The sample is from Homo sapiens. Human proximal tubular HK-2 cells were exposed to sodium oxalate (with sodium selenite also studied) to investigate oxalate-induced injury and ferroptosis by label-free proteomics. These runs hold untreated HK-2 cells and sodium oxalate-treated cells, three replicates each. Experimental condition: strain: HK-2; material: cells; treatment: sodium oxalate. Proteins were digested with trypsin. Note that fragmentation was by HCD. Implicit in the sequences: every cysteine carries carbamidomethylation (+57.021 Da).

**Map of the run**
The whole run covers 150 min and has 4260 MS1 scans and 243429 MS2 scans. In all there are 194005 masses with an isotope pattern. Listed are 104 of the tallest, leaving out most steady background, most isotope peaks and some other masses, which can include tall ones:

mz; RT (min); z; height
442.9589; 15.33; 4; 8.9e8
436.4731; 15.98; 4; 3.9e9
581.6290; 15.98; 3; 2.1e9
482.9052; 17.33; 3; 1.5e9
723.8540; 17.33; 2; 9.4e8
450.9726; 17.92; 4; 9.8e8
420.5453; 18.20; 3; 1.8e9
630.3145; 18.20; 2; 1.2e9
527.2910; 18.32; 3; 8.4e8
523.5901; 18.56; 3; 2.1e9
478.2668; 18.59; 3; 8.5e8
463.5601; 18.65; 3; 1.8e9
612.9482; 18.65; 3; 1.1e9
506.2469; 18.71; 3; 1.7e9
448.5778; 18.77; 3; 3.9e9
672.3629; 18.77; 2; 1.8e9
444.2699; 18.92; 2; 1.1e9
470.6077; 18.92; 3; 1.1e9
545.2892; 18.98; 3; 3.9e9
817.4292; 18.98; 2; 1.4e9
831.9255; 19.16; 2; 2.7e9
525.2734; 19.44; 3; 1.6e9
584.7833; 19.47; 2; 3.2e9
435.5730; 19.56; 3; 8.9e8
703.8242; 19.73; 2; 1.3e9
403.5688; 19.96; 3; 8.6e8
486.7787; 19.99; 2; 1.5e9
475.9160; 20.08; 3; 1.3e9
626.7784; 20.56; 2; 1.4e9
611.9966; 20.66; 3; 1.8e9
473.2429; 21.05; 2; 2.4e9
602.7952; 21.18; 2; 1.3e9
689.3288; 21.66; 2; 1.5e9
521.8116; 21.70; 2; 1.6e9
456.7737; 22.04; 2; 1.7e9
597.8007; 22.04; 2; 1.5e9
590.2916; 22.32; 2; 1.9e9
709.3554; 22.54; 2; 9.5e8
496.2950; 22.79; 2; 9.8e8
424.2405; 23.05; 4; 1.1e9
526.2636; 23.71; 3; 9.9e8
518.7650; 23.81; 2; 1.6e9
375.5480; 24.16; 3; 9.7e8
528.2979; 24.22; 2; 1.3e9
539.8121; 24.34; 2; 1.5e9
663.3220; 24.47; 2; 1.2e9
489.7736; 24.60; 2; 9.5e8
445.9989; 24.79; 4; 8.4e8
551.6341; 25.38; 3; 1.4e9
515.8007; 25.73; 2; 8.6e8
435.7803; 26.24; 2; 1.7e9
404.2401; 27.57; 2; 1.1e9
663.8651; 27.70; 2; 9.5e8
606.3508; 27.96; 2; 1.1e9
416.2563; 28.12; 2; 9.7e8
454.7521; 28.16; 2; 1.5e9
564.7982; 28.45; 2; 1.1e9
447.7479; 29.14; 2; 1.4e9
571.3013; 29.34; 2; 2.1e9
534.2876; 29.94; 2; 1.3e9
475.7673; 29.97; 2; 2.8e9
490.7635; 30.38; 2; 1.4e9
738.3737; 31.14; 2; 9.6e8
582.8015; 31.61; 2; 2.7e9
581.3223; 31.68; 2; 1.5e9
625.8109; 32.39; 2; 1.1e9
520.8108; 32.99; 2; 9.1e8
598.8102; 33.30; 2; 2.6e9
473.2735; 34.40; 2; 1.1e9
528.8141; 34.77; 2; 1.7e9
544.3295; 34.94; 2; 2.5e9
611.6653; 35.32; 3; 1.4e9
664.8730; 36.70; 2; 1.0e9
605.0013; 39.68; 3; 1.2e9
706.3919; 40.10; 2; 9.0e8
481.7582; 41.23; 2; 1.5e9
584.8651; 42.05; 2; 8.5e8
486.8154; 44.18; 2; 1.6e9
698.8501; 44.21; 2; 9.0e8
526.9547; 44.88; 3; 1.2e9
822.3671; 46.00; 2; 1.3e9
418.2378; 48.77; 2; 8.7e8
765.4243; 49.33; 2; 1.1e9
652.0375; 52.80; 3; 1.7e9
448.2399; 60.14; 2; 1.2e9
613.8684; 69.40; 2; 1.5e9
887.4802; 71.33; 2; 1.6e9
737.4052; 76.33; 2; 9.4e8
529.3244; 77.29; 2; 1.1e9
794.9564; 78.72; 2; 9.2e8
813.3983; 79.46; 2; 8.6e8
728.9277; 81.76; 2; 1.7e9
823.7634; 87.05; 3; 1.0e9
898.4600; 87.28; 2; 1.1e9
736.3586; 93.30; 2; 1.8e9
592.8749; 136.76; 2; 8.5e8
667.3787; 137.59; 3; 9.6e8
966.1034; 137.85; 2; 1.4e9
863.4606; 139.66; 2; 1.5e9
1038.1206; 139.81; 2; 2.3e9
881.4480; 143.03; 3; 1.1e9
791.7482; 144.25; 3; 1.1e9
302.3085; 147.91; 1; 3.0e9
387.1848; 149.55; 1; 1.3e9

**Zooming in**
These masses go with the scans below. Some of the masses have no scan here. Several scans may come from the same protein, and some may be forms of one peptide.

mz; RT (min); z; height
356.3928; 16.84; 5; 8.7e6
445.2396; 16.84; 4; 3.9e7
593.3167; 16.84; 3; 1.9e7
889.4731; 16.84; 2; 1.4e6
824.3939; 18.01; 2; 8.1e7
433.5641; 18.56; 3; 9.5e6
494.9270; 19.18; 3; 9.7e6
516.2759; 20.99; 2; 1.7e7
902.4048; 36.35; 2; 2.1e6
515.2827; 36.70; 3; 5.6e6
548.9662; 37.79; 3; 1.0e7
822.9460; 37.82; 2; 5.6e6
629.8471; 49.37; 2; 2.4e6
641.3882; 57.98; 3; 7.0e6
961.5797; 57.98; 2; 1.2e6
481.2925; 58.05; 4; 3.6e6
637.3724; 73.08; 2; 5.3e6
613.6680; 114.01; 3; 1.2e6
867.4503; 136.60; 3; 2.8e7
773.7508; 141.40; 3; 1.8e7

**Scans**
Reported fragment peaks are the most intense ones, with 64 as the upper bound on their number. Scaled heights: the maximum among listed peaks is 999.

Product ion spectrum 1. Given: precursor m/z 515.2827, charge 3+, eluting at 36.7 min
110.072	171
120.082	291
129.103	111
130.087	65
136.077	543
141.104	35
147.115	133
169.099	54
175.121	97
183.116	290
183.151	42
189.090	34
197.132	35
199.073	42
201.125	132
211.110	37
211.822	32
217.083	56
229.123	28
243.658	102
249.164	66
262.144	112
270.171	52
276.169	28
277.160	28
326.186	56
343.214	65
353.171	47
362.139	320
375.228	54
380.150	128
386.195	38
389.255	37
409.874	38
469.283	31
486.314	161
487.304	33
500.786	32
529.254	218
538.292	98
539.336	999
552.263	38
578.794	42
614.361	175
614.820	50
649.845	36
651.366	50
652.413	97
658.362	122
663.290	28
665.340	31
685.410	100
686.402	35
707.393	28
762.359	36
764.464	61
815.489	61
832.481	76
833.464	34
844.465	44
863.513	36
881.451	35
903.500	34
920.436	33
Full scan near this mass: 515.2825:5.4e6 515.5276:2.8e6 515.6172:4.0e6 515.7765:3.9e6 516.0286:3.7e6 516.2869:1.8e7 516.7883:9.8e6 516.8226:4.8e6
What each peak is: 110.072 -> imm H, 129.103 -> y1-H2O+, 130.087 -> y1-NH3+, 136.077 -> imm Y, 147.115 -> y1+, 201.125 -> a2+, 211.110 -> b2-H2O+, 229.123 -> b2+, 262.144 -> y2+, 326.186 -> y5++, 375.228 -> y3+, 500.786 -> y8++, 538.292 -> y4+, 649.845 -> y11-NH3++, 651.366 -> y5+, 658.362 -> y11++, 663.290 -> b6-H2O+, 762.359 -> b7-H2O+, 764.464 -> y6+, 863.513 -> y7+
Call: EVSNNHVLIYLDK 99%
Source protein: Alpha-2-macroglobulin (A2M, Q7SIH1, Bos taurus), a common contaminant

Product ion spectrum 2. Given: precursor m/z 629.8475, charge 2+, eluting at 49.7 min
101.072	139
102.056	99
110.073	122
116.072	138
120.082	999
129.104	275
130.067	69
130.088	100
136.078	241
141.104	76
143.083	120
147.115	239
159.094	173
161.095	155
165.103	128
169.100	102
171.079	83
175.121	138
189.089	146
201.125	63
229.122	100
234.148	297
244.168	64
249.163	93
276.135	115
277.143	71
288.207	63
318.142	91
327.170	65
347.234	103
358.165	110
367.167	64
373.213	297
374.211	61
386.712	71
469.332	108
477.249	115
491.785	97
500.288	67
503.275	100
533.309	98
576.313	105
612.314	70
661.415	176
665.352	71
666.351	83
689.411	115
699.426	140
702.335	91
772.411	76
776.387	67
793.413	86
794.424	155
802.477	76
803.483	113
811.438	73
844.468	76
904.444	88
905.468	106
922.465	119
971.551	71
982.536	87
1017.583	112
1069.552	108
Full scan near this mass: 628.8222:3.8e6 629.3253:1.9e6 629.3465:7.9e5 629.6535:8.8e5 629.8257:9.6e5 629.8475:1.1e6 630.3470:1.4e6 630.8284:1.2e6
What each peak is: 102.056 -> a1+, 120.082 -> imm F, 129.104 -> y1-H2O+, 130.088 -> y1-NH3+, 147.115 -> y1+, 367.167 -> b4-H2O+, 373.213 -> y3+, 500.288 -> PAFLA internal, 971.551 -> y9+
Call: EASPAFLAVPEK 30%
Source protein: Alpha-2-macroglobulin (A2M, Q7SIH1, Bos taurus), a common contaminant, if the peptide is right

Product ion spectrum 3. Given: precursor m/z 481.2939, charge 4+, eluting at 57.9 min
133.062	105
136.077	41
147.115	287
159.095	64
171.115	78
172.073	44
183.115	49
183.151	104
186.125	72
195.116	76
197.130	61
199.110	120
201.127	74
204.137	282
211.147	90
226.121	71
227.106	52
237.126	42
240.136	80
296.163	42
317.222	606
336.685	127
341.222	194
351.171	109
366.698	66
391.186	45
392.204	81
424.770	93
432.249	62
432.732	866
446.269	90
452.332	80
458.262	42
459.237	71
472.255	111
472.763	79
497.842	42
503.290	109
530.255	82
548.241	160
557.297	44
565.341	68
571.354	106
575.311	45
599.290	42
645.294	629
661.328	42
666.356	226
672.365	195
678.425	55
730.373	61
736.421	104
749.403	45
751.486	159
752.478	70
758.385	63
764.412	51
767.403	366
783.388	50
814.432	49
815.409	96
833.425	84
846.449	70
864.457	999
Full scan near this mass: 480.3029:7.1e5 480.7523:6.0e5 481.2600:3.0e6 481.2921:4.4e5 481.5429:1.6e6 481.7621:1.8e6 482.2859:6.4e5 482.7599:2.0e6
What each peak is: 147.115 -> y1+, 226.121 -> b2-H2O+, 227.106 -> b2-NH3+, 336.685 -> y6++, 341.222 -> b6-H2O++, 392.204 -> y7-H2O++, 446.269 -> y4+, 458.262 -> b4+, 557.297 -> y5-H2O+, 571.354 -> b5+, 575.311 -> y5+, 672.365 -> y6+, 783.388 -> y7-H2O+
Call: KDTIIKPLLVEPEGLEK 90%
Source protein: Alpha-2-macroglobulin (A2M, Q7SIH1, Bos taurus), a common contaminant

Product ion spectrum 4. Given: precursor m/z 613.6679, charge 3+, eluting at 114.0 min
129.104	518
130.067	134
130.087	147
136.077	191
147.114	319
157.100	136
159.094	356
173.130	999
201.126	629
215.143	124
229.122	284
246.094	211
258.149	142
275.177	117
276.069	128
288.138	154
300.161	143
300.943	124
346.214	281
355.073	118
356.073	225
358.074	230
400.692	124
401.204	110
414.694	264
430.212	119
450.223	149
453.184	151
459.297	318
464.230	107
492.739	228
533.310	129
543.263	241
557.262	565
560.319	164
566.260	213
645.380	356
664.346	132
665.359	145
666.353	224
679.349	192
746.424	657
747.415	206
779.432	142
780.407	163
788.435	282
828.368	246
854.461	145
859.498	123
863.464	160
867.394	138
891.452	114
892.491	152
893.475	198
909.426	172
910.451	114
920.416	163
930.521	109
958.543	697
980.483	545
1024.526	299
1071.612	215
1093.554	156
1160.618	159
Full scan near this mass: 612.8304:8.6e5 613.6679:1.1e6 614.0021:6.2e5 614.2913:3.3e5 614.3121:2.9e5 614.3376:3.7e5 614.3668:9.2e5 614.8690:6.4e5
What each peak is: 129.104 -> y1-H2O+, 130.087 -> y1-NH3+, 147.114 -> y1+, 159.094 -> imm W, 201.126 -> a2+, 229.122 -> b2+, 258.149 -> y2-NH3+, 275.177 -> y2+, 346.214 -> y3+, 459.297 -> y4+, 566.260 -> b5+, 645.380 -> y5+, 679.349 -> b6+, 746.424 -> y6+, 780.407 -> b7+, 854.461 -> y15-H2O++, 859.498 -> y7+, 863.464 -> y15++, 909.426 -> b8+, 980.483 -> b9+, 1093.554 -> b10+, 1160.618 -> y10+
Call: IDEAHITEALTWLAQK 99%
Source protein: Alpha-2-macroglobulin (A2M, Q7SIH1, Bos taurus), a common contaminant

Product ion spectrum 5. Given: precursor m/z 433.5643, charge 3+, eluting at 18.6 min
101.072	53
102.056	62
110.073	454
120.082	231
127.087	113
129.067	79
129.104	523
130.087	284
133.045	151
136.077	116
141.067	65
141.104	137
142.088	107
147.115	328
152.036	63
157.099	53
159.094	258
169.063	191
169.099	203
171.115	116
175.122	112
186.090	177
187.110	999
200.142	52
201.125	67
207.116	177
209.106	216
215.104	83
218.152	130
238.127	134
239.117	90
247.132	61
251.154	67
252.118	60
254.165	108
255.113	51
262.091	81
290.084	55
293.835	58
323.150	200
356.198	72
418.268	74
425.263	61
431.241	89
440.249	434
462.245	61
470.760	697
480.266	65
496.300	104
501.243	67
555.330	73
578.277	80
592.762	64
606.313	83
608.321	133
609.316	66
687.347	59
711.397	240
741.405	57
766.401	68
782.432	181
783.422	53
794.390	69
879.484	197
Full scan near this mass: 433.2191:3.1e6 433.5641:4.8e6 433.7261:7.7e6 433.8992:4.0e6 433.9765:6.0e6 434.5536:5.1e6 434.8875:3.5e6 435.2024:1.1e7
What each peak is: 101.072 -> imm Q, 110.073 -> imm H, 120.082 -> imm F, 169.063 -> b2-NH3+, 175.122 -> y1+, 186.090 -> b2+, 255.113 -> b3-H2O+, 356.198 -> y6++, 425.263 -> y3+, 431.241 -> y8-H2O++, 440.249 -> y8++, 496.300 -> y4+, 711.397 -> y6+, 782.432 -> y7+, 879.484 -> y8+
Call: GQSFPASQAHLR 99%
Source protein: Alpha-2-macroglobulin (A2M, Q7SIH1, Bos taurus), a common contaminant

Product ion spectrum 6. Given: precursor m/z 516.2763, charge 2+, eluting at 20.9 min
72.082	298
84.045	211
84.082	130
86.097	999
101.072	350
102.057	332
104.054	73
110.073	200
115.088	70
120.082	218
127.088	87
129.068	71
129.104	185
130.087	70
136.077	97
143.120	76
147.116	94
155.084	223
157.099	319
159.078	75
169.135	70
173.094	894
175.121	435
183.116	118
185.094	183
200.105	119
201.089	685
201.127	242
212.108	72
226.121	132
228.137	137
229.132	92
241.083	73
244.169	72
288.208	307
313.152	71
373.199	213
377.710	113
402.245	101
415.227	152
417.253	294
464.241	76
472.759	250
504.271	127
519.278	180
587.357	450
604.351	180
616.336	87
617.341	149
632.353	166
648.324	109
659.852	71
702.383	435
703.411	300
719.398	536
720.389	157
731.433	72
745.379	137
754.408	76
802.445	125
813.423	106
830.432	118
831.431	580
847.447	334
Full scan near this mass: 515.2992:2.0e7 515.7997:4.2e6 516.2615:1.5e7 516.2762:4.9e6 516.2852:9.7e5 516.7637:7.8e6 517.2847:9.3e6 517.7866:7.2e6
What each peak is: 84.045 -> imm Q-NH3, 86.097 -> imm L/I, 101.072 -> imm Q, 157.099 -> a2+, 175.121 -> y1+, 185.094 -> b2+, 288.208 -> y2+, 313.152 -> b3+, 415.227 -> y7-H2O++, 464.241 -> y8-NH3++, 472.759 -> y8++, 519.278 -> y4+, 632.353 -> y5+, 719.398 -> y6+, 830.432 -> y7-NH3+, 847.447 -> y7+
Call: SPQSLCALR 99%
Source protein: Alpha-2-macroglobulin (A2M, Q7SIH1, Bos taurus), a common contaminant

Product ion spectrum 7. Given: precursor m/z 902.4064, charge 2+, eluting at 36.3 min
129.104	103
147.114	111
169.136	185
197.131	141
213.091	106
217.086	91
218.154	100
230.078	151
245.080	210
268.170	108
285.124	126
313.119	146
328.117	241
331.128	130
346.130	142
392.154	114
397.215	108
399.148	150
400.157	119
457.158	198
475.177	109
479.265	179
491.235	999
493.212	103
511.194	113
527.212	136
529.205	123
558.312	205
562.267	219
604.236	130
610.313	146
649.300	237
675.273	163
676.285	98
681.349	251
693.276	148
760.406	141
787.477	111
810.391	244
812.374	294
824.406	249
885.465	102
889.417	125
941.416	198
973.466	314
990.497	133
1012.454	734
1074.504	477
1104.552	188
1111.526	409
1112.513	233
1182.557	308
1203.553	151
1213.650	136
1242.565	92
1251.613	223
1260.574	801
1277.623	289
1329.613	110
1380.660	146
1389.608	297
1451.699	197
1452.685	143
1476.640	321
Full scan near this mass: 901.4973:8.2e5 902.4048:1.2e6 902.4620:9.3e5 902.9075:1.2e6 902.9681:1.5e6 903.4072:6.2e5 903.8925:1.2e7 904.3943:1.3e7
What each peak is: 129.104 -> y1-H2O+, 147.114 -> y1+, 213.091 -> b2-H2O+, 328.117 -> b3-H2O+, 346.130 -> b3+, 457.158 -> b4-H2O+, 475.177 -> b4+, 491.235 -> y4+, 562.267 -> y5+, 604.236 -> b5-H2O+, 649.300 -> y6+, 675.273 -> b6-H2O+, 693.276 -> b6+, 812.374 -> y7+, 941.416 -> y8+, 1012.454 -> y9+, 1111.526 -> y10+, 1182.557 -> y11+, 1329.613 -> y12+
Call: ETDEFAVAEYSAPCSK 99%
Source protein: Alpha-2-macroglobulin (A2M, Q7SIH1, Bos taurus), a common contaminant

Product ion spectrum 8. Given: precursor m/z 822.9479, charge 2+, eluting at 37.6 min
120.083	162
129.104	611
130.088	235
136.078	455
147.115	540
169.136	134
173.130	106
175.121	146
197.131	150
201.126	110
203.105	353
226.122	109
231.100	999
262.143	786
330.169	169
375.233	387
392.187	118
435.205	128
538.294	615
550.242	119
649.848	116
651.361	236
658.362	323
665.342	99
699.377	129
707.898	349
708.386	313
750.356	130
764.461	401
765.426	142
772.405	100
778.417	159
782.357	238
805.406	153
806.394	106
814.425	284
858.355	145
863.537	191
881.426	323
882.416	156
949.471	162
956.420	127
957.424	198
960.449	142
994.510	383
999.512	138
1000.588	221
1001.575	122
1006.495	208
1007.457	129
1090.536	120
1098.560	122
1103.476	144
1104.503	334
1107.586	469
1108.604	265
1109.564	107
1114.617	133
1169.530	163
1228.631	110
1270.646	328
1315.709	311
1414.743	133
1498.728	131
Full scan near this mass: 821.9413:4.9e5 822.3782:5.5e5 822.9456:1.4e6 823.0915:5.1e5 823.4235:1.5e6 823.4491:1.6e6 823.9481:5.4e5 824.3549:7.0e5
Against scan 1, the neutral mass is about 101.05 Da heavier. The peaks in common include scan 1's y1+, y2+, y3+, y4+, y5+, y6+ and y11++. Shifted by that mass: that scan's b2+ to 330.169 (b3+ here).
What each peak is: 129.104 -> y1-H2O+, 130.088 -> y1-NH3+, 136.078 -> imm Y, 147.115 -> y1+, 203.105 -> a2+, 231.100 -> b2+, 262.143 -> y2+, 330.169 -> b3+, 375.233 -> y3+, 392.187 -> YLD internal, 538.294 -> y4+, 649.848 -> y11-NH3++, 651.361 -> y5+, 658.362 -> y11++, 699.377 -> y12-NH3++, 707.898 -> y12++, 764.461 -> y6+, 772.405 -> y13++, 782.357 -> b7+, 814.425 -> prec-NH3++, 863.537 -> y7+, 881.426 -> b8+, 994.510 -> b9+, 1000.588 -> y8+, 1090.536 -> b10-NH3+, 1107.586 -> b10+, 1114.617 -> y9+, 1270.646 -> b11+, 1315.709 -> y11+, 1414.743 -> y12+, 1498.728 -> b13+
Call: TEVSNNHVLIYLDK 99%
Source protein: Alpha-2-macroglobulin (A2M, Q7SIH1, Bos taurus), a common contaminant

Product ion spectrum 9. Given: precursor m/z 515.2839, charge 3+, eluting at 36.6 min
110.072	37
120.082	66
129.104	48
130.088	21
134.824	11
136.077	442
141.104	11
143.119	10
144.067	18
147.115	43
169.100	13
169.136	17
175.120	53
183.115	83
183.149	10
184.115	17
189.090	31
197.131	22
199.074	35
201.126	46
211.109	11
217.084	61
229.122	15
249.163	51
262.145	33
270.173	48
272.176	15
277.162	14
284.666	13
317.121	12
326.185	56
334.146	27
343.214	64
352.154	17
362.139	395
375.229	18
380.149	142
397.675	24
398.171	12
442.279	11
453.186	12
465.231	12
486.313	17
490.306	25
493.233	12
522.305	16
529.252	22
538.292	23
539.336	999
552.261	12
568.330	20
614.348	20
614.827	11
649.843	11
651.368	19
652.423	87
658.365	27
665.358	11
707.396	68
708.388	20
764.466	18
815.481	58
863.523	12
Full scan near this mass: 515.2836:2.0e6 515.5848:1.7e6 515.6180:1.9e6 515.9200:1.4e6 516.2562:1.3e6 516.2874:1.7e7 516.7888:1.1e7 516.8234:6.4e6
The same precursor as scan 1 and at about the same time. Shared peaks include scan 1's y2+, y3+, y4+, y5+, y5++, y6+, y7+ and y11++.
What each peak is: 110.072 -> imm H, 129.104 -> y1-H2O+, 130.088 -> y1-NH3+, 136.077 -> imm Y, 147.115 -> y1+, 201.126 -> a2+, 211.109 -> b2-H2O+, 229.122 -> b2+, 262.145 -> y2+, 326.185 -> y5++, 375.229 -> y3+, 538.292 -> y4+, 649.843 -> y11-NH3++, 651.368 -> y5+, 658.365 -> y11++, 764.466 -> y6+, 863.523 -> y7+
Call: EVSNNHVLIYLDK 98%
Source protein: Alpha-2-macroglobulin (A2M, Q7SIH1, Bos taurus), a common contaminant

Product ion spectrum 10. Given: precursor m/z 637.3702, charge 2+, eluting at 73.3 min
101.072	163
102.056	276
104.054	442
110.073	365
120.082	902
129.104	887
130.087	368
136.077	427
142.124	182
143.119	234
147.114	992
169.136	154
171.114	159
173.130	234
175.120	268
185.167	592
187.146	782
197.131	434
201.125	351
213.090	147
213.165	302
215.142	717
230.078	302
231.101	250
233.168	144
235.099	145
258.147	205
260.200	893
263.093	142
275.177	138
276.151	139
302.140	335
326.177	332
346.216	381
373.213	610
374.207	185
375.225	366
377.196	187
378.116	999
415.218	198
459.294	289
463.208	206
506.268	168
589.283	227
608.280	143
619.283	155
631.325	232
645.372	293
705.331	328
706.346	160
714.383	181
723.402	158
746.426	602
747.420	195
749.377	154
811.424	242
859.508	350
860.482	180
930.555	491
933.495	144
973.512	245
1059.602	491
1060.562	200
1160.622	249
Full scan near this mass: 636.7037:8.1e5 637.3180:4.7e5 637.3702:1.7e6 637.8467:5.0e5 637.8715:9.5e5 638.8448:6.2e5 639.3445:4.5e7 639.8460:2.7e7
Relative to scan 4, this peptide measures about 565.26 Da lighter. Shared peaks include that scan's y1+, y2+, y3+, y4+, y5+, y6+, y7+ and y10+. Shifted by that mass: scan 4's b9+ to 415.218 (b4+ here).
What each peak is: 101.072 -> imm Q, 102.056 -> imm E, 129.104 -> y1-H2O+, 130.087 -> y1-NH3+, 147.114 -> y1+, 187.146 -> a2+, 197.131 -> b2-H2O+, 215.142 -> b2+, 258.147 -> y2-NH3+, 275.177 -> y2+, 326.177 -> b3-H2O+, 346.216 -> y3+, 415.218 -> b4+, 459.294 -> y4+, 645.372 -> y5+, 746.426 -> y6+, 859.508 -> y7+, 930.555 -> y8+, 1059.602 -> y9+, 1160.622 -> y10+
Call: ITEALTWLAQK 99%
Source protein: Alpha-2-macroglobulin (A2M, Q7SIH1, Bos taurus), a common contaminant

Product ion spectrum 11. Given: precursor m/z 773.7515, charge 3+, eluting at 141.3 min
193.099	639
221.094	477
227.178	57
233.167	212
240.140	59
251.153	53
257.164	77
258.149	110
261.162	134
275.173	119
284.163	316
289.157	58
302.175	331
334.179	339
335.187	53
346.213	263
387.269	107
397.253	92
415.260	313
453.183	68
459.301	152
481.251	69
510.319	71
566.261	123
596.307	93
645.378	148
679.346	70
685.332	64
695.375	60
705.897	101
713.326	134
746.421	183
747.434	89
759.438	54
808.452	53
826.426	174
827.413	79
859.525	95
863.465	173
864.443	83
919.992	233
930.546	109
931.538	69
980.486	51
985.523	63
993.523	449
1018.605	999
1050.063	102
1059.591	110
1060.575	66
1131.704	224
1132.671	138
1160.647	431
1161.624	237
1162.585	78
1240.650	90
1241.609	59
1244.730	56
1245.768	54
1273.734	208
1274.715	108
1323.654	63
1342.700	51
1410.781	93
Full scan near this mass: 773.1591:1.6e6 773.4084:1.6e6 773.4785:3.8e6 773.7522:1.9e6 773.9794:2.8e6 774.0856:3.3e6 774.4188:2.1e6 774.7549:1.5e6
Compared with scan 4, this peptide measures about 480.25 Da heavier. Recurring here: that scan's y2+, y3+, y4+, y5+, y6+ and y15++.
What each peak is: 193.099 -> a2+, 221.094 -> b2+, 233.167 -> IF-CO internal, 251.153 -> HI internal, 257.164 -> y2-H2O+, 258.149 -> y2-NH3+, 261.162 -> IF internal, 275.173 -> y2+, 334.179 -> b3+, 346.213 -> y3+, 459.301 -> y4+, 481.251 -> b4+, 645.378 -> y5+, 705.897 -> y12++, 746.421 -> y6+, 859.525 -> y7+, 863.465 -> y15++, 919.992 -> y16++, 930.546 -> y8+, 993.523 -> y17++, 1050.063 -> y18++, 1059.591 -> y9+, 1160.647 -> y10+, 1273.734 -> y11+, 1410.781 -> y12+
Call: GYIFIDEAHITEALTWLAQK 99%
Source protein: Alpha-2-macroglobulin (A2M, Q7SIH1, Bos taurus), a common contaminant

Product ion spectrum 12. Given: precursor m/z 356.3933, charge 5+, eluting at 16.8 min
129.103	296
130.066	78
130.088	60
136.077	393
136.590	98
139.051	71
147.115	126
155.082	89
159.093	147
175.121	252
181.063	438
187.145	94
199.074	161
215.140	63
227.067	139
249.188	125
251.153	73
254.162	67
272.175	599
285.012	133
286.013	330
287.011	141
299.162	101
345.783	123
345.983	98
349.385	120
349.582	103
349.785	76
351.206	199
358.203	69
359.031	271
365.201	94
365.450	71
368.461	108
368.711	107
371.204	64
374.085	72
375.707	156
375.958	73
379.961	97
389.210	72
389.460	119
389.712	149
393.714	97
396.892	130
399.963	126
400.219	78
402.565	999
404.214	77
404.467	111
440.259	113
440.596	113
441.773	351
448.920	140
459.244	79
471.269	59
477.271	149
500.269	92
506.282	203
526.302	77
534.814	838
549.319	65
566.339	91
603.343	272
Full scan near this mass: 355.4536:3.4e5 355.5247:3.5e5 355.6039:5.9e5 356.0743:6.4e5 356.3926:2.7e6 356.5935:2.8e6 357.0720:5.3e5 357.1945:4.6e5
What each peak is: 136.590 -> y2++, 159.093 -> imm W, 175.121 -> y1+, 227.067 -> b2-H2O+, 254.162 -> y2-H2O+, 272.175 -> y2+, 402.565 -> y9+++, 440.259 -> y10+++, 440.596 -> y10+++ isotope, 441.773 -> y7++, 526.302 -> y8-NH3++, 534.814 -> y8++, 603.343 -> y9++
Call: EDNTIHWTRPQKPR 90%
Source protein: Alpha-2-macroglobulin (A2M, Q7SIH1, Bos taurus), a common contaminant

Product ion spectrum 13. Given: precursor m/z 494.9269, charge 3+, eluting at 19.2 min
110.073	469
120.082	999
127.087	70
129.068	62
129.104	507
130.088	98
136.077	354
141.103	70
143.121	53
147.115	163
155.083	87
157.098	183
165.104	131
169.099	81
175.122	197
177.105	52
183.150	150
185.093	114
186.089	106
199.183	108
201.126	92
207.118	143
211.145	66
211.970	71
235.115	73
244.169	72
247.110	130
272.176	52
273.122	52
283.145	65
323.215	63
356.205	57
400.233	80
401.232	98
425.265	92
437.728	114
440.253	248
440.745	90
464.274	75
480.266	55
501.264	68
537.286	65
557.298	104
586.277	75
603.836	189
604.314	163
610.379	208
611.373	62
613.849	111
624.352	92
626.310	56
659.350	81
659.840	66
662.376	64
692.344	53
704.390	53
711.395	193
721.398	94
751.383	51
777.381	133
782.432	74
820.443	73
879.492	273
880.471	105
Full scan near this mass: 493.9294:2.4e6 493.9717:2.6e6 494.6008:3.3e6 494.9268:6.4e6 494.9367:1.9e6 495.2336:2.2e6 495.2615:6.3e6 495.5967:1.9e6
Against scan 5, the neutral mass is about 184.09 Da heavier. Shared peaks include that scan's y1+, y3+, y6+, y6++, y7+ and y8+.
What each peak is: 110.073 -> imm H, 120.082 -> imm F, 157.098 -> a2+, 175.122 -> y1+, 185.093 -> b2+, 273.122 -> GQS internal, 356.205 -> y6++, 425.265 -> y3+, 557.298 -> y10++, 711.395 -> y6+, 782.432 -> y7+, 879.492 -> y8+
Call: SPGQSFPASQAHLR 99%
Source protein: Alpha-2-macroglobulin (A2M, Q7SIH1, Bos taurus), a common contaminant

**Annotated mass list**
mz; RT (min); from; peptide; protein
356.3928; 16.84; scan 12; EDNTIHWTRPQKPR; A2M of Bos taurus, a contaminant
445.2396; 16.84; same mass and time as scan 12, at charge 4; EDNTIHWTRPQKPR; A2M of Bos taurus, a contaminant
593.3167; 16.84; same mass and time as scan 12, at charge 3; EDNTIHWTRPQKPR; A2M of Bos taurus, a contaminant
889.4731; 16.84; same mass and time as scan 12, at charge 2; EDNTIHWTRPQKPR; A2M of Bos taurus, a contaminant
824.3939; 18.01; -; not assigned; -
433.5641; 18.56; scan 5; GQSFPASQAHLR; A2M of Bos taurus, a contaminant
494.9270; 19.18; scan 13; SPGQSFPASQAHLR; A2M of Bos taurus, a contaminant
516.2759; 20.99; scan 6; SPQSLCALR; A2M of Bos taurus, a contaminant
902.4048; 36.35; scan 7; ETDEFAVAEYSAPCSK; A2M of Bos taurus, a contaminant
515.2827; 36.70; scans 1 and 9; EVSNNHVLIYLDK; A2M of Bos taurus, a contaminant
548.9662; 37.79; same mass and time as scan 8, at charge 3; TEVSNNHVLIYLDK; A2M of Bos taurus, a contaminant
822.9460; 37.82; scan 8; TEVSNNHVLIYLDK; A2M of Bos taurus, a contaminant
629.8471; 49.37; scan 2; EASPAFLAVPEK (only a guess); A2M of Bos taurus, a contaminant, if the peptide is right
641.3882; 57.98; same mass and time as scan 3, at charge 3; KDTIIKPLLVEPEGLEK; A2M of Bos taurus, a contaminant
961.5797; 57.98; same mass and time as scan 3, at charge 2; KDTIIKPLLVEPEGLEK; A2M of Bos taurus, a contaminant
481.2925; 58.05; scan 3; KDTIIKPLLVEPEGLEK; A2M of Bos taurus, a contaminant
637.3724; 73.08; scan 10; ITEALTWLAQK; A2M of Bos taurus, a contaminant
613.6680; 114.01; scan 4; IDEAHITEALTWLAQK; A2M of Bos taurus, a contaminant
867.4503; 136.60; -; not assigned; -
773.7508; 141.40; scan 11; GYIFIDEAHITEALTWLAQK; A2M of Bos taurus, a contaminant

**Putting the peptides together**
- Scans 1, 3, 4, 5, 6, 7, 8, 9, 10, 11, 12 and 13: 11 peptides of Alpha-2-macroglobulin (A2M, Q7SIH1, Bos taurus), a common contaminant. These scans cover residues 573-586, 590-598, 897-913, 1091-1110, 1214-1227, 1444-1457 and 1490-1505 of its 1510 residues. Scan 2 may belong here too.